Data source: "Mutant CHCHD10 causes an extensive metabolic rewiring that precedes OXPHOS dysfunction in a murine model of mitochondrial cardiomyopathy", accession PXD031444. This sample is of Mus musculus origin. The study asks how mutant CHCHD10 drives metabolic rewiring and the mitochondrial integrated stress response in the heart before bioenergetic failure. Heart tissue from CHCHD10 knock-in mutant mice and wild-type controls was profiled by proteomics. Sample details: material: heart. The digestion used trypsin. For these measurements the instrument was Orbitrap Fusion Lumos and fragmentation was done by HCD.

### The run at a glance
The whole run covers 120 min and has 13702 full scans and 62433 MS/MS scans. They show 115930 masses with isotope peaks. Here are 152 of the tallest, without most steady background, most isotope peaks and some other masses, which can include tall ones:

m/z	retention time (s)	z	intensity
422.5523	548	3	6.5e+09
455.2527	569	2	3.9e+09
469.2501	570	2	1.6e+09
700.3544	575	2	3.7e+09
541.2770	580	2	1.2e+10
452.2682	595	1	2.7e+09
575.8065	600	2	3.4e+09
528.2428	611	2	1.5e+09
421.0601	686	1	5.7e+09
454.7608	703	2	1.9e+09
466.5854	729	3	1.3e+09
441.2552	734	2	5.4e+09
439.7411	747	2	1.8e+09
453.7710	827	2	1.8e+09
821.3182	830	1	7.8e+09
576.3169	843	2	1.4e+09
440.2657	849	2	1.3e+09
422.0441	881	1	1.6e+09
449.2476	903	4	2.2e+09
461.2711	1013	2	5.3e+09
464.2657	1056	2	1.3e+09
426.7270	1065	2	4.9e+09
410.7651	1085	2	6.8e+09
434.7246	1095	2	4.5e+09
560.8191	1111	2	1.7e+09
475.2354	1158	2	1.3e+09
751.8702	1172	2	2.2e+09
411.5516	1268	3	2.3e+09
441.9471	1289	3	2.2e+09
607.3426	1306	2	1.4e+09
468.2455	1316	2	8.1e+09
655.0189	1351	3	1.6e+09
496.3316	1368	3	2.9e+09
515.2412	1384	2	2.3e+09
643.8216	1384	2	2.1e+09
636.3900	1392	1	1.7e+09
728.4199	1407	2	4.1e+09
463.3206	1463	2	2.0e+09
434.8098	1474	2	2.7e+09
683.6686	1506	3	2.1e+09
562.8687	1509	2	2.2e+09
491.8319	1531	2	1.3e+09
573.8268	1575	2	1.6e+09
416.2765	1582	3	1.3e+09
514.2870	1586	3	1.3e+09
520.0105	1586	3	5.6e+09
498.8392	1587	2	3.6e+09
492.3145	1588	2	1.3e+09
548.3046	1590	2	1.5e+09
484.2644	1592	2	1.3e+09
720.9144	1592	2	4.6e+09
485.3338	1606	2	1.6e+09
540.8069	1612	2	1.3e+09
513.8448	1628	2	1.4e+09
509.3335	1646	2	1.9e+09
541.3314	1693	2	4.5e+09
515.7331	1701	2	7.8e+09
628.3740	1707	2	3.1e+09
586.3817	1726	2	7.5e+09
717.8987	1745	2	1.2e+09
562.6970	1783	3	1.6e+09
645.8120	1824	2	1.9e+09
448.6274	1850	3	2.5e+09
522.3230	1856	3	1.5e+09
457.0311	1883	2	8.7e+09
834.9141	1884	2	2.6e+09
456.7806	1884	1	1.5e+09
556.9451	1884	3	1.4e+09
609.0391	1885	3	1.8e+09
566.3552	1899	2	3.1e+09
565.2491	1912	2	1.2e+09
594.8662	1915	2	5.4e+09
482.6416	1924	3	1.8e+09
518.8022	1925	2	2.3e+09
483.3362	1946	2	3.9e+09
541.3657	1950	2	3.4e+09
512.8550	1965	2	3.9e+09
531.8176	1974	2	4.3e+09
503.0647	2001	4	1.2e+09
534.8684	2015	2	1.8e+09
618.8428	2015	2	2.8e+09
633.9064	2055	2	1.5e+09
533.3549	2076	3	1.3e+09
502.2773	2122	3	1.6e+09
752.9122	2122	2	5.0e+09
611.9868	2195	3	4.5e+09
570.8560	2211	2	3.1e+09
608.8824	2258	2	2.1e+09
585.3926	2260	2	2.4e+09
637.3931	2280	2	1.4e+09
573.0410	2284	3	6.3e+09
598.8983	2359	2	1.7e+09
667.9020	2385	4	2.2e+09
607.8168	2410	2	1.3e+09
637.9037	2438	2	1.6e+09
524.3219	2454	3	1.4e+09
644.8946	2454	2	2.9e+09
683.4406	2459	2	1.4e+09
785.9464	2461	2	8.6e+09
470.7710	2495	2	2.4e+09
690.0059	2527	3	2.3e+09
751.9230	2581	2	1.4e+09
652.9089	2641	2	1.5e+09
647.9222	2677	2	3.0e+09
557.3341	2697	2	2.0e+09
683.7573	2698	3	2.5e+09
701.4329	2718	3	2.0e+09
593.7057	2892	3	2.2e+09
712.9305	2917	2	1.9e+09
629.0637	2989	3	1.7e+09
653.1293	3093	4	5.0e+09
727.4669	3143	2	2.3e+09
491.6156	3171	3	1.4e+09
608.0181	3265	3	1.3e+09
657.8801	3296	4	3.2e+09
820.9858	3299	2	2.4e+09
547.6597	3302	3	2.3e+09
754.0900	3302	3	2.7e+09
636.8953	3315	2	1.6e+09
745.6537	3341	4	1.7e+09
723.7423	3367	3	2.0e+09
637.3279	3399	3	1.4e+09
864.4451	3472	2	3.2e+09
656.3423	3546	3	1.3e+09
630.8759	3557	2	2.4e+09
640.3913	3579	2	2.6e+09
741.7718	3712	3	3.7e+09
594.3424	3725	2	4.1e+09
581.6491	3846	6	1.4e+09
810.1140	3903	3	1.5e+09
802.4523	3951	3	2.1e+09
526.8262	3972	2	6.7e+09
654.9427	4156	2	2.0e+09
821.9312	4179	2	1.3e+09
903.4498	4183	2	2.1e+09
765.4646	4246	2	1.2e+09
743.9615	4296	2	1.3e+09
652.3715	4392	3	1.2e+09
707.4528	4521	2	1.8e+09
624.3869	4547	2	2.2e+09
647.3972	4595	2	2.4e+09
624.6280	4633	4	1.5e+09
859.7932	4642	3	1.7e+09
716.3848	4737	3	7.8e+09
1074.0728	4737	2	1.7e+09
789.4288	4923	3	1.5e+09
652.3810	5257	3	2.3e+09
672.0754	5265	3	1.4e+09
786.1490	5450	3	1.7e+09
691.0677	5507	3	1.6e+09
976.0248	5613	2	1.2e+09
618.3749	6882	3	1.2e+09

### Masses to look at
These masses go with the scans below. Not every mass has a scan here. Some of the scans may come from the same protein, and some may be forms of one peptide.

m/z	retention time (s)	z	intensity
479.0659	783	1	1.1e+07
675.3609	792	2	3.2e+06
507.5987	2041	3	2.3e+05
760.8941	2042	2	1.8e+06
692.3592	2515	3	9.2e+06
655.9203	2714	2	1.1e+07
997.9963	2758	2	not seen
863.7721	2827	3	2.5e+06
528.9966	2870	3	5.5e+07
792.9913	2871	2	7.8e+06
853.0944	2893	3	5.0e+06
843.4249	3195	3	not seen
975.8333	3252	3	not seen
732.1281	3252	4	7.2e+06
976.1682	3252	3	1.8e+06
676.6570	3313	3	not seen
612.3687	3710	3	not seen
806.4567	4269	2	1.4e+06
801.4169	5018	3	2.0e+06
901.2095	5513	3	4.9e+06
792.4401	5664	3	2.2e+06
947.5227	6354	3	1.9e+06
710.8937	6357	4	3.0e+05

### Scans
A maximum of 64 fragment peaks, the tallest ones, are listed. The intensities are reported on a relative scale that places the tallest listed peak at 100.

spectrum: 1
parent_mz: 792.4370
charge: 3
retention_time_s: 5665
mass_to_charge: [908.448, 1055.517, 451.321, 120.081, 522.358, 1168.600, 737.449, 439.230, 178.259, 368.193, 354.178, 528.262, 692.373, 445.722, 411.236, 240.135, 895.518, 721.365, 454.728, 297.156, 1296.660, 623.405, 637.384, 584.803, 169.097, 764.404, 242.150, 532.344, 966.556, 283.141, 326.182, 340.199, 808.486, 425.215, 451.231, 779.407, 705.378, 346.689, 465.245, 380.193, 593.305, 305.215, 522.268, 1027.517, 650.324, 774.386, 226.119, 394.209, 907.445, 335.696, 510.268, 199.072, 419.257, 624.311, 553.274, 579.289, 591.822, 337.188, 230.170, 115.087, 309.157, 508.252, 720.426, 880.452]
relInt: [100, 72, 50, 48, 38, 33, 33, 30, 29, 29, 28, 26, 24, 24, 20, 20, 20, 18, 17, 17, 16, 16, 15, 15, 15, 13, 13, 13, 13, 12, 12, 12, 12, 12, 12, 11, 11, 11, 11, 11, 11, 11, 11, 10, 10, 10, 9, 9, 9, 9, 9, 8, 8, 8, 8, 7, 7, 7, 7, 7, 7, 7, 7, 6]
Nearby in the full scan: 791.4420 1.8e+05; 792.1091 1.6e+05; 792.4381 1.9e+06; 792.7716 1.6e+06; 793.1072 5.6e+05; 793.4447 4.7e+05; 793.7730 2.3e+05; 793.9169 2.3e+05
Call: (tmtpro)-NLC(cam)SEFLQLASANTAK(tmtpro)
Probability: 99%
Also possible: none found
Source protein: STAM-binding protein (Stambp, Q9CQ26)
Labelled peaks:
- y_1 +K(tmtpro), 451.321
- y_2 +A, 522.358
- y_3 +T, 623.405
- y_4 +N, 737.449
- y_5 +A, 808.486
- y_6 +S, 895.518
- y_7 +A, 966.556
- b_1 +(tmtpro)-N, 419.257
- b_2 +L, 532.344
- b_3 +C(cam), 692.373
- b_4 +S, 779.407
- b_5 +E, 908.448
- b_6 +F, 1055.517
- b_7 +L, 1168.600
- b_8 +Q, 1296.660
- y_4-17, 720.426
- a_5, 880.452
- a_6, 1027.517
- internal-LQ, 242.150
- Imm-F, 120.081
- cleaved tag, 305.215

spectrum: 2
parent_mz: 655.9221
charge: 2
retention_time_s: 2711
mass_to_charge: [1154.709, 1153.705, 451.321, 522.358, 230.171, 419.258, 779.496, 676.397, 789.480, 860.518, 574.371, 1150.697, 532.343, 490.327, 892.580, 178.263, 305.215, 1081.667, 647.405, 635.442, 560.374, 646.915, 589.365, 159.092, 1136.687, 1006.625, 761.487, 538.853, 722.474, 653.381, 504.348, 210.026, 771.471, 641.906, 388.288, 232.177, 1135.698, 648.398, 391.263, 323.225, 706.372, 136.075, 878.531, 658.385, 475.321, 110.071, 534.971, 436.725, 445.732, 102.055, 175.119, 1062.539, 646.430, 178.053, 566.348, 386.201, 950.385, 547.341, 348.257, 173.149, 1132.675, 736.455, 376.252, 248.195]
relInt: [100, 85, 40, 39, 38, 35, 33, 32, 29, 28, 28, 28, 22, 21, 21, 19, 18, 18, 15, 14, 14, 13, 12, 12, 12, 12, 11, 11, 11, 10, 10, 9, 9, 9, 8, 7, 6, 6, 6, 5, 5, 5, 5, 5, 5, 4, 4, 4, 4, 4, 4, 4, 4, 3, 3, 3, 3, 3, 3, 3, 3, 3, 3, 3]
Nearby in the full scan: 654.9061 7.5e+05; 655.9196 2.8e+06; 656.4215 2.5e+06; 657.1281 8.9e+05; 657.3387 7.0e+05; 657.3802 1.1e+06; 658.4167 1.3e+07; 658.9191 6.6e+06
Call: (tmtpro)-NLGSIAK(tmtpro)
Probability: 95%
Also possible: none found
Source protein: Ras GTPase-activating-like protein IQGAP1 (Iqgap1, Q9JKF1)
Labelled peaks:
- y_1 +K(tmtpro), 451.321
- y_2 +A, 522.358
- y_3 +I, 635.442
- y_4 +S, 722.474
- y_5 +G, 779.496
- y_6 +L, 892.580
- b_1 +(tmtpro)-N, 419.258
- b_2 +L, 532.343
- b_3 +G, 589.365
- b_4 +S, 676.397
- b_5 +I, 789.480
- b_6 +A, 860.518
- y_5-18, 761.487
- b_4-18, 658.385
- b_5-18, 771.471
- a_1, 391.263
- a_2, 504.348
- a_4, 648.398
- prec-18^2+, 646.915
- prec-17^2+, 647.405
- cleaved tag, 305.215

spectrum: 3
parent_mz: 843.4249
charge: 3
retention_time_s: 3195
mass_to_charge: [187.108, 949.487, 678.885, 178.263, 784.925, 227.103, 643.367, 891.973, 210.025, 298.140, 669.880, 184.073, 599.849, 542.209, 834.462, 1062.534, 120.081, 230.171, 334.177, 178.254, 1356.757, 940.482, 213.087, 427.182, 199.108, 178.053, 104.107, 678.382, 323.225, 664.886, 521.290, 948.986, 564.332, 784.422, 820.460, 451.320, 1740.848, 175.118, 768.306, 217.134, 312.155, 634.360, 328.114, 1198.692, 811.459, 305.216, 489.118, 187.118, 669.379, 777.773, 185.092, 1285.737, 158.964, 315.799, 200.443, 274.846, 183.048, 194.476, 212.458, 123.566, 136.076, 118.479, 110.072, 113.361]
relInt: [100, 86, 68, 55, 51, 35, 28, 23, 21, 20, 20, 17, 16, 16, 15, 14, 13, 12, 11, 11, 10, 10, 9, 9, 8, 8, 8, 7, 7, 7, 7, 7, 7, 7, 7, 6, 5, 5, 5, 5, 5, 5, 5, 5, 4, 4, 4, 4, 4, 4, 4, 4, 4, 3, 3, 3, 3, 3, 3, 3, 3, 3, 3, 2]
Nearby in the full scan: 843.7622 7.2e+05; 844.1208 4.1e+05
Call: (tmtpro)-TDK(tmtpro)SSASAPDVDDPEAFPA
Probability: 99%
Also possible: none found
Source protein: SERPINE1 mRNA-binding protein 1 (Serbp1, Q9CY58)
Labelled peaks:
- y_2 +PA, 187.108
- y_3 +F, 334.177
- b_2 +(tmtpro)-TD, 521.290
- b_5^2+ +K(tmtpro)SS, 564.332
- b_6 +A, 1198.692
- b_6^2+, 599.849
- b_7 +S, 1285.737
- b_7^2+, 643.367
- b_8 +A, 1356.757
- b_8^2+, 678.885
- b_10^2+ +PD, 784.925
- b_11^2+ +V, 834.462
- b_12^2+ +D, 891.973
- b_13^2+ +D, 949.487
- b_15^2+ +PE, 1062.534
- b_7-18^2+, 634.360
- b_8-18^2+, 669.880
- b_13-18^2+, 940.482
- internal-PD-28, 185.092
- internal-PE-28, 199.108
- internal-PD, 213.087
- internal-PE, 227.103
- internal-PEA, 298.140
- internal-PDV, 312.155
- internal-DDP, 328.114
- internal-PDVD, 427.182
- internal-PDVDD, 542.209
- Imm-F, 120.081
- cleaved tag, 305.216

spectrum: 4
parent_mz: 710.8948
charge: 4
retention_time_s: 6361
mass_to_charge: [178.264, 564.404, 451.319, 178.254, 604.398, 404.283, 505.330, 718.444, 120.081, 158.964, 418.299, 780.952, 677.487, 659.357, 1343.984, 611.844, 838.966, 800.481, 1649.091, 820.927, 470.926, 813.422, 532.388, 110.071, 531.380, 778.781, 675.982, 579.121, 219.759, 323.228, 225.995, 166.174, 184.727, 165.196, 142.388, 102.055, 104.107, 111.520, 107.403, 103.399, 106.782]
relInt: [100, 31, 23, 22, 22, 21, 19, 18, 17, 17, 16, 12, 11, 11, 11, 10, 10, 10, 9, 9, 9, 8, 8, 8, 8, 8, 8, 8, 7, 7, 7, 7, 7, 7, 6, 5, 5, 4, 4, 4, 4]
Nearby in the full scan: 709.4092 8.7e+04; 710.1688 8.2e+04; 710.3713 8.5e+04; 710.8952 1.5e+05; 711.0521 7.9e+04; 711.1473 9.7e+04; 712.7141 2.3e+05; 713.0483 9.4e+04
Call: (tmtpro)-VTVNTNMTDLNDYLQHILK(tmtpro)
Probability: 90%
Also possible: none found
Source protein: Coatomer subunit beta (Copb1, Q9JIF7)
Labelled peaks:
- y_1 +K(tmtpro), 451.319
- y_2 +L, 564.404
- y_3 +I, 677.487
- y_10^2+, 780.952
- b_1 +(tmtpro)-V, 404.283
- b_2 +T, 505.330
- b_3 +V, 604.398
- b_4 +N, 718.444
- Imm-H, 110.071

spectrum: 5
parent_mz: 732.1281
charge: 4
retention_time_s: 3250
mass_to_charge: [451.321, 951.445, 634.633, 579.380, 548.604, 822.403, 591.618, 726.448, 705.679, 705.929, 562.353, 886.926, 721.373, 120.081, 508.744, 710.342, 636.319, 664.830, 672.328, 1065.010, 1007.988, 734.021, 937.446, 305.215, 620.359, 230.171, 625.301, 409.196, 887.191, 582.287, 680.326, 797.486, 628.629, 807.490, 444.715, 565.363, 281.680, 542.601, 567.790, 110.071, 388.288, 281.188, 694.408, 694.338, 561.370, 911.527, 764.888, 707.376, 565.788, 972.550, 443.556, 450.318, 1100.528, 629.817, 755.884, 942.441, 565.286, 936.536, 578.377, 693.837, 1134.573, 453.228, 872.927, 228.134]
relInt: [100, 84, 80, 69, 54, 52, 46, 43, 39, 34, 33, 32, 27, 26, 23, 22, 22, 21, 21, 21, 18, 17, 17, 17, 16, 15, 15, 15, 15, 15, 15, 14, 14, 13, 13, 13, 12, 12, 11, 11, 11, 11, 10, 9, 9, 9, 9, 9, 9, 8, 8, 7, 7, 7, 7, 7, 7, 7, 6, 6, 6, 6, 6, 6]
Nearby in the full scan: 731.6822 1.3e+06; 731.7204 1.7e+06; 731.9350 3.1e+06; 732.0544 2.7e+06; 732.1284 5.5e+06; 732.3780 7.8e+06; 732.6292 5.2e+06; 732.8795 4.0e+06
Call: (tmtpro)-LSDQDRDHGLSDEELNAFQK(tmtpro)
Probability: 99%
Also possible: none found
Source protein: Mitochondrial Rho GTPase 2 (Rhot2, Q8JZN7)
Labelled peaks:
- y_1 +K(tmtpro), 451.321
- y_2 +Q, 579.380
- y_3 +F, 726.448
- y_4 +A, 797.486
- y_5 +N, 911.527
- b_3 +(tmtpro)-LSD, 620.359
- b_7, 1134.573
- b_7^2+, 567.790
- b_8^2+ +H, 636.319
- b_9^2+ +G, 664.830
- b_9^3+, 443.556
- b_10^2+ +L, 721.373
- b_11^2+ +S, 764.888
- b_12^2+ +D, 822.403
- b_12^3+, 548.604
- b_13^2+ +E, 886.926
- b_13^3+, 591.618
- b_14^2+ +E, 951.445
- b_14^3+, 634.633
- b_15^2+ +L, 1007.988
- b_15^3+, 672.328
- b_16^2+ +N, 1065.010
- b_16^3+, 710.342
- b_17^2+ +A, 1100.528
- b_17^3+, 734.021
- y_2-18, 561.370
- y_2-17, 562.353
- y_2-17^2+, 281.680
- b_11-18^2+, 755.884
- b_14-18^2+, 942.441
- internal-LN, 228.134
- internal-RDH, 409.196
- Imm-H, 110.071
- Imm-F, 120.081
- cleaved tag, 305.215

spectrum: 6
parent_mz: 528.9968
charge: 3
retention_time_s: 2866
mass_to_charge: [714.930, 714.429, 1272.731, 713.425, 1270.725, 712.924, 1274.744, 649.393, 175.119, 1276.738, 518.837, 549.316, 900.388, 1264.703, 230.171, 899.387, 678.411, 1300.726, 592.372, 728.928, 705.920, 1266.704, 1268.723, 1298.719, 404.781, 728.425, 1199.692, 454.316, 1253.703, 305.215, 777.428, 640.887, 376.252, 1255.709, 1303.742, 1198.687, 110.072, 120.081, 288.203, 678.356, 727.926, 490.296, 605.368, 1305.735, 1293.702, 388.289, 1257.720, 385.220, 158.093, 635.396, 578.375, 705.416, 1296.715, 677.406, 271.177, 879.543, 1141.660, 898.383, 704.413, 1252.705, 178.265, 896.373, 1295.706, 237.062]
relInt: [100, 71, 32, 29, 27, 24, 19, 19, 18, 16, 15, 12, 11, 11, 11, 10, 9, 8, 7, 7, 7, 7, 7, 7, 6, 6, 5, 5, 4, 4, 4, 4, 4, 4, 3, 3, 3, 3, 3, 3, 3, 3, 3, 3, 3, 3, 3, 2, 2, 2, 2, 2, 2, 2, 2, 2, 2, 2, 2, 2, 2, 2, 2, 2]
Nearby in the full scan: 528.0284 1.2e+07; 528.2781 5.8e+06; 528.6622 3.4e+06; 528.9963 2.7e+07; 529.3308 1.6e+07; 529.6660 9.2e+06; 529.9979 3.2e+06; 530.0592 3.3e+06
Call: (tmtpro)-AK(tmtpro)VEFNIR
Probability: 99%
Also possible: none found
Source protein: SERPINE1 mRNA-binding protein 1 (Serbp1, Q9CY58)
Labelled peaks:
- y_1 +R, 175.119
- y_2 +I, 288.203
- y_4 +FN, 549.316
- y_5 +E, 678.356
- y_6 +V, 777.428
- y_7^2+ +K(tmtpro), 605.368
- b_1 +(tmtpro)-A, 376.252
- b_2^2+ +K(tmtpro), 404.781
- b_3^2+ +V, 454.316
- b_4^2+ +E, 518.837
- b_5^2+ +F, 592.372
- b_6^2+ +N, 649.393
- y_1-17, 158.093
- y_2-17, 271.177
- y_3-17, 385.220
- Imm-F, 120.081
- cleaved tag, 305.215

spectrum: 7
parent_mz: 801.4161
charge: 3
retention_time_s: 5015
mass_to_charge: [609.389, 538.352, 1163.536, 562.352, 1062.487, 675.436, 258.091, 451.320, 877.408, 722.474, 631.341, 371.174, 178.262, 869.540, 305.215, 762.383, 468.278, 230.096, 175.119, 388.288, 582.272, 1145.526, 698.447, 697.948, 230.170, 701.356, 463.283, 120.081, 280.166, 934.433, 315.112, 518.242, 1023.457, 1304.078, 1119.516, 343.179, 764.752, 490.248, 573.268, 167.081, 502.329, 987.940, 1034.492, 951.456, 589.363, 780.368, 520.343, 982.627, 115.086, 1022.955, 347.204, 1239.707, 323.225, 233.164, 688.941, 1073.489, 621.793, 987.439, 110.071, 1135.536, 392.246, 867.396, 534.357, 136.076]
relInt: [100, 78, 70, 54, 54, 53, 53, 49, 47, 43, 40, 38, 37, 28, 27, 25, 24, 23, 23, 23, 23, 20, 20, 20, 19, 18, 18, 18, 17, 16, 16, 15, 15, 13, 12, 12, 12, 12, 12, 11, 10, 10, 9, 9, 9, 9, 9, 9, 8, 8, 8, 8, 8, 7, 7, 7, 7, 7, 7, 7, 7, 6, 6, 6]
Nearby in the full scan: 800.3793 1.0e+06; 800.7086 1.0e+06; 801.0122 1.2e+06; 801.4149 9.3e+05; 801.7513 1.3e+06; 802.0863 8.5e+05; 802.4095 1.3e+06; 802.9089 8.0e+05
Call: (tmtpro)-YYMDGQTPC(cam)LFIASK(tmtpro)
Probability: 99%
Also possible: none found
Source protein: Mitochondrial Rho GTPase 2 (Rhot2, Q8JZN7)
Labelled peaks:
- y_1 +K(tmtpro), 451.320
- y_2 +S, 538.352
- y_3 +A, 609.389
- y_4 +I, 722.474
- y_5 +F, 869.540
- y_6 +L, 982.627
- y_8 +PC(cam), 1239.707
- b_1 +(tmtpro)-Y, 468.278
- b_2 +Y, 631.341
- b_3 +M, 762.383
- b_4 +D, 877.408
- b_5 +G, 934.433
- b_6 +Q, 1062.487
- b_7 +T, 1163.536
- y_2-18, 520.343
- b_7-18, 1145.526
- a_6, 1034.492
- a_7, 1135.536
- internal-PC(cam)-28, 230.096
- internal-PC(cam), 258.091
- internal-PC(cam)L, 371.174
- internal-PC(cam)LF, 518.242
- Imm-F, 120.081
- Imm-Y, 136.076
- cleaved tag, 305.215

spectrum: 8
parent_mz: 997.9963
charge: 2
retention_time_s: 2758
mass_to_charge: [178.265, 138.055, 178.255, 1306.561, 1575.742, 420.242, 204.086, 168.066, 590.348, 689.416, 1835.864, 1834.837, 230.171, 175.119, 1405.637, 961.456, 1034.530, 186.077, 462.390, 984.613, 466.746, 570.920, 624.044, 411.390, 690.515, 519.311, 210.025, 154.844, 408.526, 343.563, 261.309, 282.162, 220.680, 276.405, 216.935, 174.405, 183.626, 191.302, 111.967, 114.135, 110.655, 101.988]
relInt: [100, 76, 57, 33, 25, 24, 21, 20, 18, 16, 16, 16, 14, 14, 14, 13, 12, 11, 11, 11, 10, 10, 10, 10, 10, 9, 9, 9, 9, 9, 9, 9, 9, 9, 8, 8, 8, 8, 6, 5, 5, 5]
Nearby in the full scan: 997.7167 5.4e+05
Call: (tmtpro)-DVAVSEEVGQAAC(cam)EAR
Probability: 90%
Also possible: none found
Source protein: Filamin-binding LIM protein 1 (Fblim1, Q71FD7)
Labelled peaks:
- y_1 +R, 175.119
- y_9, 961.456
- y_12 +SEE, 1306.561
- y_13 +V, 1405.637
- y_15 +VA, 1575.742
- b_1 +(tmtpro)-D, 420.242
- b_2 +V, 519.311
- b_3 +A, 590.348
- b_4 +V, 689.416
- b_7 +SEE, 1034.530

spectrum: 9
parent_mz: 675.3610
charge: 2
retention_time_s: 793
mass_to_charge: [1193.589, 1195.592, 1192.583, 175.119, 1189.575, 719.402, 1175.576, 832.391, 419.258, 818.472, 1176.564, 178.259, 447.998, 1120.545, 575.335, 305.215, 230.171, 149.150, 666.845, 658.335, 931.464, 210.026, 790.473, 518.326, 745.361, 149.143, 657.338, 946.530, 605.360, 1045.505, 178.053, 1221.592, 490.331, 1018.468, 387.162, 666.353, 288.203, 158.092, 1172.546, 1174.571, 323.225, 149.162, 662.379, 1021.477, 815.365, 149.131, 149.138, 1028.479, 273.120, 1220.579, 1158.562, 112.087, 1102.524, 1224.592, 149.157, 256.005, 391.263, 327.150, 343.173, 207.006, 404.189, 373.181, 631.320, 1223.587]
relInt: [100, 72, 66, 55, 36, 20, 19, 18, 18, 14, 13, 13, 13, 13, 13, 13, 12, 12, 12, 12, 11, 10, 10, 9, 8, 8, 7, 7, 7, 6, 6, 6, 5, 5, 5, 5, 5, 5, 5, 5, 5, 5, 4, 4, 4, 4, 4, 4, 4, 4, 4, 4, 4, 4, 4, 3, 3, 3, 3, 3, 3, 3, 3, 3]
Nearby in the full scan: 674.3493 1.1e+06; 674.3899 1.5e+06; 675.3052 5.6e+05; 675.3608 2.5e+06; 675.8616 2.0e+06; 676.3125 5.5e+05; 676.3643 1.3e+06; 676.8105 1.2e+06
Call: (tmtpro)-NVSGGVQNDR
Probability: 99%
Also possible: none found
Source protein: Mitochondrial Rho GTPase 2 (Rhot2, Q8JZN7)
Labelled peaks:
- y_1 +R, 175.119
- y_3 +ND, 404.189
- y_5 +VQ, 631.320
- y_7 +GG, 745.361
- y_7^2+, 373.181
- y_8 +S, 832.391
- y_9 +V, 931.464
- b_1 +(tmtpro)-N, 419.258
- b_2 +V, 518.326
- b_3 +S, 605.360
- b_4 +G, 662.379
- b_5 +G, 719.402
- b_6 +V, 818.472
- b_7 +Q, 946.530
- y_1-17, 158.092
- y_2-17, 273.120
- y_3-17, 387.162
- y_8-17, 815.365
- b_9-17, 1158.562
- a_1, 391.263
- a_2, 490.331
- a_6, 790.473
- prec-18^2+, 666.353
- prec-17^2+, 666.845
- Imm-R-17, 112.087
- cleaved tag, 305.215

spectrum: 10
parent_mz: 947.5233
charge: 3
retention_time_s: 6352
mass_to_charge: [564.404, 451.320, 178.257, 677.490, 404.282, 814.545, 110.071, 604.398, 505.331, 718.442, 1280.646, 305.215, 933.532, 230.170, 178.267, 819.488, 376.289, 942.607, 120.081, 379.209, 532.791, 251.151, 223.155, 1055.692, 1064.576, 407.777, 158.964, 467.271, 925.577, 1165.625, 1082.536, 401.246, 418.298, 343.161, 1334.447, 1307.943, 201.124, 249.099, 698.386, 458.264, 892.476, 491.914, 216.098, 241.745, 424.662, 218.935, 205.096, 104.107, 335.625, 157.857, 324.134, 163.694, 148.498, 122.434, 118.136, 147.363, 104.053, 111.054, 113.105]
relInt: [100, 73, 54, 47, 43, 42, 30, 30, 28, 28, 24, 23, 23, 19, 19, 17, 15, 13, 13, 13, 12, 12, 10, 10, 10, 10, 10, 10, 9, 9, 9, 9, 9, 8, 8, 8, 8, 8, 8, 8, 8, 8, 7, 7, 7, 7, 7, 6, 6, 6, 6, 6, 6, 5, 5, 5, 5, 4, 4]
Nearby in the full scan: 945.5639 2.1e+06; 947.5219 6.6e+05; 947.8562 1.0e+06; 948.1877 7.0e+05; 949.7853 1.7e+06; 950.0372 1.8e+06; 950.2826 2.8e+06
Same neutral mass as scan 4, in a different charge state and at about the same time. The peaks in common include that scan's b_1, b_2, b_3, b_4, y_1, y_2 and y_3.
Call: (tmtpro)-VTVNTNMTDLNDYLQHILK(tmtpro)
Probability: 99%
Also possible: none found
Source protein: Coatomer subunit beta (Copb1, Q9JIF7)
Labelled peaks:
- y_1 +K(tmtpro), 451.320
- y_2 +L, 564.404
- y_3 +I, 677.490
- y_4 +H, 814.545
- y_4^2+, 407.777
- y_5 +Q, 942.607
- y_6 +L, 1055.692
- b_1 +(tmtpro)-V, 404.282
- b_2 +T, 505.331
- b_3 +V, 604.398
- b_4 +N, 718.442
- b_5 +T, 819.488
- b_6 +N, 933.532
- b_7 +M, 1064.576
- b_8 +T, 1165.625
- b_9 +D, 1280.646
- b_16^2+, 1082.536
- y_5-17, 925.577
- a_1, 376.289
- internal-TV, 201.124
- internal-NT, 216.098
- internal-HI-28, 223.155
- internal-HI, 251.151
- internal-DLN, 343.161
- internal-LQH, 379.209
- Imm-M, 104.053
- Imm-H, 110.071
- cleaved tag, 305.215

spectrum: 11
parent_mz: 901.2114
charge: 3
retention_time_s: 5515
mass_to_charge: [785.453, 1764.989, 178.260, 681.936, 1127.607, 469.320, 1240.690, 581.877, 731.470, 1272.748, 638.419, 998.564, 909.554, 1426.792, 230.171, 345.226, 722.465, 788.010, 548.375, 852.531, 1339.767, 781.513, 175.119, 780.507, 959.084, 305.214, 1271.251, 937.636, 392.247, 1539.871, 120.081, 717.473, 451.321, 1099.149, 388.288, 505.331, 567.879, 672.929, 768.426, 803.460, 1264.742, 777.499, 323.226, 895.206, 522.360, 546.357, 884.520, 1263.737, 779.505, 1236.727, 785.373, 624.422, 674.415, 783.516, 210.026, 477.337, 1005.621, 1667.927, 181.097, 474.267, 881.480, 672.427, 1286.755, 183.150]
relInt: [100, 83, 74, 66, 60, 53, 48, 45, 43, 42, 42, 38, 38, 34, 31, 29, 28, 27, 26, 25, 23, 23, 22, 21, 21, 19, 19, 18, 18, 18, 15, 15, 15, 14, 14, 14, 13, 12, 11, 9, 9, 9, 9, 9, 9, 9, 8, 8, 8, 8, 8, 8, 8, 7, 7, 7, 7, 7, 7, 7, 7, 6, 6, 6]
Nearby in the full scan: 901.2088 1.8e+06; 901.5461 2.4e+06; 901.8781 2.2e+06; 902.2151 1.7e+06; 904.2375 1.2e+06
Call: (tmtpro)-SLK(tmtpro)PGALSVIENVPTIEGLR
Probability: 99%
Also possible: none found
Source protein: STAM-binding protein (Stambp, Q9CQ26)
Labelled peaks:
- y_1 +R, 175.119
- y_3 +GL, 345.226
- y_4 +E, 474.267
- y_7 +PTI, 785.453
- y_8 +V, 884.520
- y_9 +N, 998.564
- y_10 +E, 1127.607
- y_11 +I, 1240.690
- y_12 +V, 1339.767
- y_13 +S, 1426.792
- y_14 +L, 1539.871
- y_16 +GA, 1667.927
- y_17 +P, 1764.989
- y_18^2+ +K(tmtpro), 1099.149
- b_1 +(tmtpro)-S, 392.247
- b_2 +L, 505.331
- b_3 +K(tmtpro), 937.636
- b_3^2+, 469.320
- b_5^2+ +PG, 546.357
- b_6^2+ +A, 581.877
- b_7^2+ +L, 638.419
- b_8^2+ +S, 681.936
- b_9^2+ +V, 731.470
- b_10^2+ +I, 788.010
- b_11^2+ +E, 852.531
- b_12^2+ +N, 909.554
- b_13^2+ +V, 959.084
- y_7-17, 768.426
- b_8-18^2+, 672.929
- b_9-18^2+, 722.465
- a_2, 477.337
- prec-18^3+, 895.206
- cleaved tag, 305.214

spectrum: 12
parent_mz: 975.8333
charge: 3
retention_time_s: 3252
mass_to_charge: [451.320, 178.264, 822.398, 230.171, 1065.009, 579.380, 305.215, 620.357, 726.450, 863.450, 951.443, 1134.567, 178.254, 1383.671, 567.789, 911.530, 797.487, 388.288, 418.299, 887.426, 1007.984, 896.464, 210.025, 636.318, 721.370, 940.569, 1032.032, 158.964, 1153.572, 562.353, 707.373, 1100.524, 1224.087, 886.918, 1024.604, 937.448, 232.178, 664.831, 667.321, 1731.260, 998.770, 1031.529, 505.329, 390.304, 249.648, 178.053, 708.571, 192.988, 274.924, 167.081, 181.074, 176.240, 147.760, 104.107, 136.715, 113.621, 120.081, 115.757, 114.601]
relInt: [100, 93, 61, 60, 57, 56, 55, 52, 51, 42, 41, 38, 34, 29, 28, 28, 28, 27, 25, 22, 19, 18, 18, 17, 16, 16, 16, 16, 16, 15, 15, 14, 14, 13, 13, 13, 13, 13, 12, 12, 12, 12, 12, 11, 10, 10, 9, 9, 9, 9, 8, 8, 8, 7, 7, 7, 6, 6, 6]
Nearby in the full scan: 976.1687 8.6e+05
Same neutral mass as scan 5, at another charge and at about the same time. Recurring here: scan 5's b_15^2+, b_16^2+, b_17^2+, y_1, y_2, y_3, y_4 and y_5.
Call: (tmtpro)-LSDQDRDHGLSDEELNAFQK(tmtpro)
Probability: 99%
Also possible: none found
Source protein: Mitochondrial Rho GTPase 2 (Rhot2, Q8JZN7)
Labelled peaks:
- y_1 +K(tmtpro), 451.320
- y_2 +Q, 579.380
- y_3 +F, 726.450
- y_4 +A, 797.487
- y_5 +N, 911.530
- y_6 +L, 1024.604
- y_13^2+, 896.464
- y_15^2+ +RD, 1032.032
- y_17^2+ +QD, 1153.572
- b_1 +(tmtpro)-L, 418.299
- b_2 +S, 505.329
- b_3 +D, 620.357
- b_5 +QD, 863.450
- b_7 +RD, 1134.567
- b_7^2+, 567.789
- b_8^2+ +H, 636.318
- b_9^2+ +G, 664.831
- b_10^2+ +L, 721.370
- b_12^2+ +SD, 822.398
- b_13^2+ +E, 886.918
- b_14^2+ +E, 951.443
- b_15^2+ +L, 1007.984
- b_16^2+ +N, 1065.009
- b_17^2+ +A, 1100.524
- y_2-17, 562.353
- a_1, 390.304
- Imm-F, 120.081
- cleaved tag, 305.215
- b_13^2+ isotope, 887.426

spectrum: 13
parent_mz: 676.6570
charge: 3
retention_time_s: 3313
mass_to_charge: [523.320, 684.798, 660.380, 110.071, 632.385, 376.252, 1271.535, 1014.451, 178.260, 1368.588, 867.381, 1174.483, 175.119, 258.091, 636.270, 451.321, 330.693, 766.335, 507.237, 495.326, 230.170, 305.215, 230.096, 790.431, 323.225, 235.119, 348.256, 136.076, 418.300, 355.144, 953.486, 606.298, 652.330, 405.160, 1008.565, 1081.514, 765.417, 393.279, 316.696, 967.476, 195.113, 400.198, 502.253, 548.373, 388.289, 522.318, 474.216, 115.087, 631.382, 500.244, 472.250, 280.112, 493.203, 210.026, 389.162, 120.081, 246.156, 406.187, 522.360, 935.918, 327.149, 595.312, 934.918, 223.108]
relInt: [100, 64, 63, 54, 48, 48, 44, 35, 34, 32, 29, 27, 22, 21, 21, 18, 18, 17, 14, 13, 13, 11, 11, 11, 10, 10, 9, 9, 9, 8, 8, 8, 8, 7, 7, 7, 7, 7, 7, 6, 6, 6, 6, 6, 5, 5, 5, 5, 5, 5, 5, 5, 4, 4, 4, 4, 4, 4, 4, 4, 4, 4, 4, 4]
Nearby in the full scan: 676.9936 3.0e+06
Call: (tmtpro)-AFHPPC(cam)FTC(cam)VTC(cam)AR
Probability: 99%
Also possible: none found
Source protein: Filamin-binding LIM protein 1 (Fblim1, Q71FD7)
Labelled peaks:
- y_1 +R, 175.119
- y_2 +A, 246.156
- y_3 +C(cam), 406.187
- y_4 +T, 507.237
- y_5 +V, 606.298
- y_6 +C(cam), 766.335
- y_7 +T, 867.381
- y_8 +F, 1014.451
- y_9 +C(cam), 1174.483
- y_10 +P, 1271.535
- y_10^2+, 636.270
- y_11 +P, 1368.588
- y_11^2+, 684.798
- b_1 +(tmtpro)-A, 376.252
- b_2 +F, 523.320
- b_3 +H, 660.380
- b_3^2+, 330.693
- y_3-17, 389.162
- a_1, 348.256
- a_2, 495.326
- a_3, 632.385
- internal-PP, 195.113
- internal-PC(cam)-28, 230.096
- internal-HP, 235.119
- internal-PC(cam), 258.091
- internal-PPC(cam), 355.144
- internal-PC(cam)F, 405.160
- Imm-H, 110.071
- Imm-F, 120.081
- cleaved tag, 305.215

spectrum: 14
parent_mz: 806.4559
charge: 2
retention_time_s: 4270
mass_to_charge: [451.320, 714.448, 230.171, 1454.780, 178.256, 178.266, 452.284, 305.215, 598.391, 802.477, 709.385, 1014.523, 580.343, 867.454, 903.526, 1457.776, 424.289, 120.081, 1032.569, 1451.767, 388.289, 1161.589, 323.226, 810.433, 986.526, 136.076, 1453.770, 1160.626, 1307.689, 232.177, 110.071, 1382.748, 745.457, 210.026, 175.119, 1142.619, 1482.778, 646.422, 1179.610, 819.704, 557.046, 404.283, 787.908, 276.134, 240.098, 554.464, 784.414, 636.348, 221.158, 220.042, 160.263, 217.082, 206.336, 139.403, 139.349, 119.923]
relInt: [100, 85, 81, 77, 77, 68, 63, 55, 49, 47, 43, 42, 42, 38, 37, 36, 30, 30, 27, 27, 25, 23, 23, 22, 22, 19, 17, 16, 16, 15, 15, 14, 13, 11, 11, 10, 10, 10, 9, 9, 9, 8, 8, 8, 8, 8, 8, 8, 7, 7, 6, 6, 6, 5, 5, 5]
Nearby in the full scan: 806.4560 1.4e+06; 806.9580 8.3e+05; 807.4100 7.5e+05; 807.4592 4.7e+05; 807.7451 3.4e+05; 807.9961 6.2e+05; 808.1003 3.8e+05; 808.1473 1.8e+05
Call: (tmtpro)-FQETGFFK(tmtpro)
Probability: 99%
Also possible: none found
Source protein: STAM-binding protein (Stambp, Q9CQ26)
Labelled peaks:
- y_1 +K(tmtpro), 451.320
- y_2 +F, 598.391
- y_3 +F, 745.457
- y_4 +G, 802.477
- y_5 +T, 903.526
- y_6 +E, 1032.569
- y_7 +Q, 1160.626
- b_1 +(tmtpro)-F, 452.284
- b_2 +Q, 580.343
- b_3 +E, 709.385
- b_4 +T, 810.433
- b_5 +G, 867.454
- b_6 +F, 1014.523
- b_7 +F, 1161.589
- y_7-18, 1142.619
- a_1, 424.289
- a_6, 986.526
- Imm-F, 120.081
- cleaved tag, 305.215

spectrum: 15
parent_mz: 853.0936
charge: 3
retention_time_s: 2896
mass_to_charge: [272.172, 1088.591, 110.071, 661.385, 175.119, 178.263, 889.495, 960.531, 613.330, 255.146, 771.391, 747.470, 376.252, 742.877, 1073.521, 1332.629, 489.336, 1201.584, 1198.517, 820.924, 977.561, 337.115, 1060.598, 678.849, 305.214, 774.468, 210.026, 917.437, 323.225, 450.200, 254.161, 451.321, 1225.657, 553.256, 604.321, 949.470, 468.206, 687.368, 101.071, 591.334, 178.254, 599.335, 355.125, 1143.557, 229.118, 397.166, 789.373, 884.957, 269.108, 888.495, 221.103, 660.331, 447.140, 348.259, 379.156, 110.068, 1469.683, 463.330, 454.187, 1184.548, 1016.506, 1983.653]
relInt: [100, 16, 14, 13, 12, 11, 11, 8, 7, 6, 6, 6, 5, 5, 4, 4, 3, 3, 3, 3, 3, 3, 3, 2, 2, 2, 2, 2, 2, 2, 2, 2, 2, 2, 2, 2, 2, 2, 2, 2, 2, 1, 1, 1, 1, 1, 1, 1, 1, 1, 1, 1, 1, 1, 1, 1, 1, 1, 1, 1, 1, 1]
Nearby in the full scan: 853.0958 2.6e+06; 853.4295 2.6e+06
Call: (tmtpro)-ALGDIDAQHMQGVQETATDPR
Probability: 99%
Also possible: none found
Source protein: Isoform 3 of Hyccin (Hycc1, Q6P9N1-3) (or a close relative)
Labelled peaks:
- y_1 +R, 175.119
- y_2 +P, 272.172
- y_6, 660.331
- y_7 +E, 789.373
- y_8 +Q, 917.437
- y_9 +V, 1016.506
- y_10 +G, 1073.521
- y_11 +Q, 1201.584
- y_12 +M, 1332.629
- y_13 +H, 1469.683
- b_1 +(tmtpro)-A, 376.252
- b_2 +L, 489.336
- b_4 +GD, 661.385
- b_5 +I, 774.468
- b_6 +D, 889.495
- b_7 +A, 960.531
- b_8 +Q, 1088.591
- b_9 +H, 1225.657
- b_9^2+, 613.330
- b_10^2+ +M, 678.849
- b_11^2+ +Q, 742.877
- b_12^2+ +G, 771.391
- b_13^2+ +V, 820.924
- b_14^2+ +Q, 884.957
- b_15^2+ +E, 949.470
- b_19^2+, 1143.557
- y_2-18, 254.161
- y_2-17, 255.146
- y_11-17, 1184.548
- b_9-18^2+, 604.321
- a_1, 348.259
- a_8, 1060.598
- internal-DI, 229.118
- internal-HM, 269.108
- internal-QHM, 397.166
- internal-HMQG, 454.187
- internal-AQHM, 468.206
- Imm-Q, 101.071
- Imm-H, 110.071
- cleaved tag, 305.214

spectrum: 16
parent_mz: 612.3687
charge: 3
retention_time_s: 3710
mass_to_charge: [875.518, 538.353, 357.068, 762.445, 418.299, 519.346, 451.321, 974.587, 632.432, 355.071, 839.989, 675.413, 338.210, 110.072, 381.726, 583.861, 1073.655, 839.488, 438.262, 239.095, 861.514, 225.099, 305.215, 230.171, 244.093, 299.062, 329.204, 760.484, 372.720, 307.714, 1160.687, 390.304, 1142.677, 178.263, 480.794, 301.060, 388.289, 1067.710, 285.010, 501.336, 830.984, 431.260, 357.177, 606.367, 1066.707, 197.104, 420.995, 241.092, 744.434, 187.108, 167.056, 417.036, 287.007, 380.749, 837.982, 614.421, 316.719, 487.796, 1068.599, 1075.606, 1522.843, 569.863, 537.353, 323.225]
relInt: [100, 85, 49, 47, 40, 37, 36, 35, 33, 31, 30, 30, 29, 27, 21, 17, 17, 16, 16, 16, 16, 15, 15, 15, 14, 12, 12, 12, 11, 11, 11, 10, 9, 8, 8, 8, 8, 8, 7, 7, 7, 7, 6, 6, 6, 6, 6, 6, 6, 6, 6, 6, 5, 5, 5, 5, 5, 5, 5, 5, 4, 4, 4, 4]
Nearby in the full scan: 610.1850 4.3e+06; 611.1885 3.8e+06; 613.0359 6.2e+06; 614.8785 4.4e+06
Call: (tmtpro)-ITLQDVVSHSK(tmtpro)
Probability: 99%
Also possible: none found
Source protein: Ras GTPase-activating-like protein IQGAP1 (Iqgap1, Q9JKF1)
Labelled peaks:
- y_1 +K(tmtpro), 451.321
- y_2 +S, 538.353
- y_3 +H, 675.413
- y_3^2+, 338.210
- y_4 +S, 762.445
- y_4^2+, 381.726
- y_5 +V, 861.514
- y_5^2+, 431.260
- y_6^2+ +V, 480.794
- y_7 +D, 1075.606
- b_1 +(tmtpro)-I, 418.299
- b_2 +T, 519.346
- b_3 +L, 632.432
- b_4 +Q, 760.484
- b_5 +D, 875.518
- b_6 +V, 974.587
- b_7 +V, 1073.655
- b_8 +S, 1160.687
- y_3-18^2+, 329.204
- y_4-18, 744.434
- y_4-18^2+, 372.720
- b_2-18, 501.336
- b_3-18, 614.421
- b_8-18, 1142.677
- a_1, 390.304
- prec-18^3+, 606.367
- internal-VS, 187.108
- internal-SH-28, 197.104
- internal-SH, 225.099
- internal-QD, 244.093
- internal-LQD, 357.177
- Imm-H, 110.072
- cleaved tag, 305.215

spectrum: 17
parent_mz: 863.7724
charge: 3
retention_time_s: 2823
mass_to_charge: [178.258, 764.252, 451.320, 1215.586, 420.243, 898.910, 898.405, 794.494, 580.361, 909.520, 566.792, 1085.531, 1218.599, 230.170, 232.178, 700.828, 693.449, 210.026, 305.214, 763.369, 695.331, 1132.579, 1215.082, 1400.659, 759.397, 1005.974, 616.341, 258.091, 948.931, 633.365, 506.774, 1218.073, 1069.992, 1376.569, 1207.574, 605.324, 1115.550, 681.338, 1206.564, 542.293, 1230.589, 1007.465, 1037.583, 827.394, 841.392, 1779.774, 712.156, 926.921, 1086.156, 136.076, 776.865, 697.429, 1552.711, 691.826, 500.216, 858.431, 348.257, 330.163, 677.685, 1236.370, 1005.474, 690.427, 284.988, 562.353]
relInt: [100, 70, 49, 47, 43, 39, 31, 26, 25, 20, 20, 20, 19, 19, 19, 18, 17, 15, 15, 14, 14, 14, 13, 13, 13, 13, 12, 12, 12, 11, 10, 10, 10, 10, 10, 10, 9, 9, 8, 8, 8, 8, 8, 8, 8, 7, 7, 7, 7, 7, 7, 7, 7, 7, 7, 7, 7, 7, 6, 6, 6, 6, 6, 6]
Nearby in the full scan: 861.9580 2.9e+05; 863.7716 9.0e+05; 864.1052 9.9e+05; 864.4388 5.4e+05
Call: (tmtpro)-DGRPLC(cam)EPC(cam)YQDTLEK(tmtpro)
Probability: 99%
Also possible: none found
Source protein: Filamin-binding LIM protein 1 (Fblim1, Q71FD7)
Labelled peaks:
- y_1 +K(tmtpro), 451.320
- y_2 +E, 580.361
- y_3 +L, 693.449
- y_4 +T, 794.494
- y_5 +D, 909.520
- y_6 +Q, 1037.583
- y_15^2+, 1085.531
- b_1 +(tmtpro)-D, 420.243
- b_3 +GR, 633.365
- b_7, 1132.579
- b_7^2+, 566.792
- b_9^2+ +PC(cam), 695.331
- b_10 +Y, 1552.711
- b_10^2+, 776.865
- b_12^2+ +QD, 898.405
- b_13^2+ +T, 948.931
- b_14^2+ +L, 1005.474
- b_15^2+ +E, 1069.992
- y_2-18, 562.353
- b_3-17, 616.341
- b_7-17, 1115.550
- internal-PLC(cam)E, 500.216
- Imm-Y, 136.076
- cleaved tag, 305.214
- b_12^2+ isotope, 898.910
- b_14^2+ isotope, 1005.974

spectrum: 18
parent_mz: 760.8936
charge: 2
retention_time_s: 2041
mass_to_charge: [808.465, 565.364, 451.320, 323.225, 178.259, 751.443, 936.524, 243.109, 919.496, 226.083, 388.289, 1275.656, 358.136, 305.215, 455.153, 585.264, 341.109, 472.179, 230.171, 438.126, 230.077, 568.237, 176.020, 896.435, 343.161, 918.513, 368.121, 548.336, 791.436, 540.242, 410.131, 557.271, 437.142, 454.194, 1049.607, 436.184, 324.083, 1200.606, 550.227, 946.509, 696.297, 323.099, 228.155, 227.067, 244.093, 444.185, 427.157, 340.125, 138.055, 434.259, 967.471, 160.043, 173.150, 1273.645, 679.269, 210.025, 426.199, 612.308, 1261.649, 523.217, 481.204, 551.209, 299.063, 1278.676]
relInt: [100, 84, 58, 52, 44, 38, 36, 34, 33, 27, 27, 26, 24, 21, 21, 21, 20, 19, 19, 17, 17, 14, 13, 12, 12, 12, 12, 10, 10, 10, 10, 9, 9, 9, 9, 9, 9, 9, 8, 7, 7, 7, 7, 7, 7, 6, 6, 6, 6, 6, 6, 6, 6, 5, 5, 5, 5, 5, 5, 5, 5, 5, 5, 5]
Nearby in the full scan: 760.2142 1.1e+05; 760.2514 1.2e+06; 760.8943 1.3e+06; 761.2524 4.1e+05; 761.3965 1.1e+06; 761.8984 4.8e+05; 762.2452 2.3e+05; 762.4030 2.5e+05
Call: NQDNLQGWNK(tmtpro)
Probability: 99%
Also possible: none found
Source protein: UMP-CMP kinase (Cmpk1, Q9DBP5)
Labelled peaks:
- y_1 +K(tmtpro), 451.320
- y_2 +N, 565.364
- y_3 +W, 751.443
- y_4 +G, 808.465
- y_5 +Q, 936.524
- y_6 +L, 1049.607
- y_8 +DN, 1278.676
- b_2 +NQ, 243.109
- b_3 +D, 358.136
- b_4 +N, 472.179
- b_5 +L, 585.264
- y_2-17, 548.336
- y_4-17, 791.436
- y_5-17, 919.496
- y_8-17, 1261.649
- b_2-17, 226.083
- b_3-18, 340.125
- b_3-17, 341.109
- b_4-17, 455.153
- b_5-17, 568.237
- b_6-17, 696.297
- a_4, 444.185
- a_5, 557.271
- internal-DN, 230.077
- internal-QD, 244.093
- internal-DNL, 343.161
- cleaved tag, 305.215

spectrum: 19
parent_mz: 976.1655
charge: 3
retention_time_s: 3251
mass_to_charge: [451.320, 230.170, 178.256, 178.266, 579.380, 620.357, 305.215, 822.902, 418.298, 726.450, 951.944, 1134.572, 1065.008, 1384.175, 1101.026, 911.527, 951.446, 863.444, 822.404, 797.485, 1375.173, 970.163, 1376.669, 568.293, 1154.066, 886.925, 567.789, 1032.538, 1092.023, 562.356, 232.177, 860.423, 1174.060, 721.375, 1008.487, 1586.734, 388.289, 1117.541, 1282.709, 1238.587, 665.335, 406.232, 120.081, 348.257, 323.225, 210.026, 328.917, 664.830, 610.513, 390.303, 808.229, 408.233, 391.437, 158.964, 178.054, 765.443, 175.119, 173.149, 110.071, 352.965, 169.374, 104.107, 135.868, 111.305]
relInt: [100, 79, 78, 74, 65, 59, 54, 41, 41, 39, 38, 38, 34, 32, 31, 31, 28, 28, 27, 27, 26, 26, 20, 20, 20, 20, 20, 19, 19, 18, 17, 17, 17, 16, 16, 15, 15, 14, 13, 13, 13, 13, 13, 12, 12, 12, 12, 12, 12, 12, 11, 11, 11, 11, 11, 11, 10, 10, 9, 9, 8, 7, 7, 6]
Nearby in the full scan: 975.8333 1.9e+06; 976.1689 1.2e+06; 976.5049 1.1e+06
Call: (tmtpro)-LSDQDRDHGLSDEELNAFQK(tmtpro) picked at isotope +1
Probability: 65%
Also possible: none found
Source protein: Mitochondrial Rho GTPase 2 (Rhot2, Q8JZN7), if the peptide is right
Labelled peaks:
- y_1 +K(tmtpro), 451.320
- y_2 +Q, 579.380
- y_3 +F, 726.450
- y_4 +A, 797.485
- y_5 +N, 911.527
- y_8 +EEL, 1282.709
- b_1 +(tmtpro)-L, 418.298
- b_3 +SD, 620.357
- b_5 +QD, 863.444
- b_7 +RD, 1134.572
- b_7^2+, 567.789
- b_9^2+ +HG, 664.830
- b_10^2+ +L, 721.375
- b_12^2+ +SD, 822.404
- b_13^2+ +E, 886.925
- b_14^2+ +E, 951.446
- b_16^2+ +LN, 1065.008
- b_18^2+ +AF, 1174.060
- y_2-17, 562.356
- b_7-17, 1117.541
- b_17-17^2+, 1092.023
- a_1, 390.303
- prec-17^3+, 970.163
- Imm-H, 110.071
- Imm-F, 120.081
- cleaved tag, 305.215
- b_7^2+ isotope, 568.293
- b_9^2+ isotope, 665.335
- b_12^2+ isotope, 822.902
- b_14^2+ isotope, 951.944

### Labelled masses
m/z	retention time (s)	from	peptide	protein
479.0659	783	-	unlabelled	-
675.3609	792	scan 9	(tmtpro)-NVSGGVQNDR	Rhot2
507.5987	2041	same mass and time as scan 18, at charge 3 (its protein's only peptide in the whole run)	NQDNLQGWNK(tmtpro)	Cmpk1 (rests on one peptide)
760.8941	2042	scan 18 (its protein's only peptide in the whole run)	NQDNLQGWNK(tmtpro)	Cmpk1 (rests on one peptide)
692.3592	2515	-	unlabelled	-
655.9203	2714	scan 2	(tmtpro)-NLGSIAK(tmtpro)	Iqgap1
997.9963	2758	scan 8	(tmtpro)-DVAVSEEVGQAAC(cam)EAR	Fblim1
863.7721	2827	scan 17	(tmtpro)-DGRPLC(cam)EPC(cam)YQDTLEK(tmtpro)	Fblim1
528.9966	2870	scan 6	(tmtpro)-AK(tmtpro)VEFNIR	Serbp1
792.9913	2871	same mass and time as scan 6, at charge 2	(tmtpro)-AK(tmtpro)VEFNIR	Serbp1
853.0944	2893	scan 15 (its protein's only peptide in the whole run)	(tmtpro)-ALGDIDAQHMQGVQETATDPR	Hycc1 (or a close relative) (rests on one peptide)
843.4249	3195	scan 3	(tmtpro)-TDK(tmtpro)SSASAPDVDDPEAFPA	Serbp1
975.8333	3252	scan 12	(tmtpro)-LSDQDRDHGLSDEELNAFQK(tmtpro)	Rhot2
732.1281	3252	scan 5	(tmtpro)-LSDQDRDHGLSDEELNAFQK(tmtpro)	Rhot2
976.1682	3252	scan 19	(tmtpro)-LSDQDRDHGLSDEELNAFQK(tmtpro) picked at isotope +1 (uncertain)	Rhot2, if the peptide is right
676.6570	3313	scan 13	(tmtpro)-AFHPPC(cam)FTC(cam)VTC(cam)AR	Fblim1
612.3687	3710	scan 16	(tmtpro)-ITLQDVVSHSK(tmtpro)	Iqgap1
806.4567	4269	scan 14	(tmtpro)-FQETGFFK(tmtpro)	Stambp
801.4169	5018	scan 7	(tmtpro)-YYMDGQTPC(cam)LFIASK(tmtpro)	Rhot2
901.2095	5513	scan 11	(tmtpro)-SLK(tmtpro)PGALSVIENVPTIEGLR	Stambp
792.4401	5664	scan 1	(tmtpro)-NLC(cam)SEFLQLASANTAK(tmtpro)	Stambp
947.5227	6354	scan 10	(tmtpro)-VTVNTNMTDLNDYLQHILK(tmtpro)	Copb1
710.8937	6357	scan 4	(tmtpro)-VTVNTNMTDLNDYLQHILK(tmtpro)	Copb1

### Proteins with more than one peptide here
- Scans 1, 11 and 14: 3 peptides of STAM-binding protein (Stambp, Q9CQ26). These scans cover residues 236-255, 262-277 and 371-378 of its 424 residues.
- Scans 2 and 16: 2 peptides of Ras GTPase-activating-like protein IQGAP1 (Iqgap1, Q9JKF1). These scans cover residues 925-935 and 1224-1230 of its 1657 residues.
- Scans 3 and 6: 2 peptides of SERPINE1 mRNA-binding protein 1 (Serbp1, Q9CY58). These scans cover residues 301-308 and 387-405 of its 407 residues.
- Scans 5, 7, 9 and 12: 3 peptides of Mitochondrial Rho GTPase 2 (Rhot2, Q8JZN7). These scans cover residues 195-214, 236-245 and 513-527 of its 620 residues. Scan 19 may belong here too.
- Scans 8, 13 and 17: 3 peptides of Filamin-binding LIM protein 1 (Fblim1, Q71FD7). These scans cover residues 23-38, 229-244 and 263-276 of its 375 residues.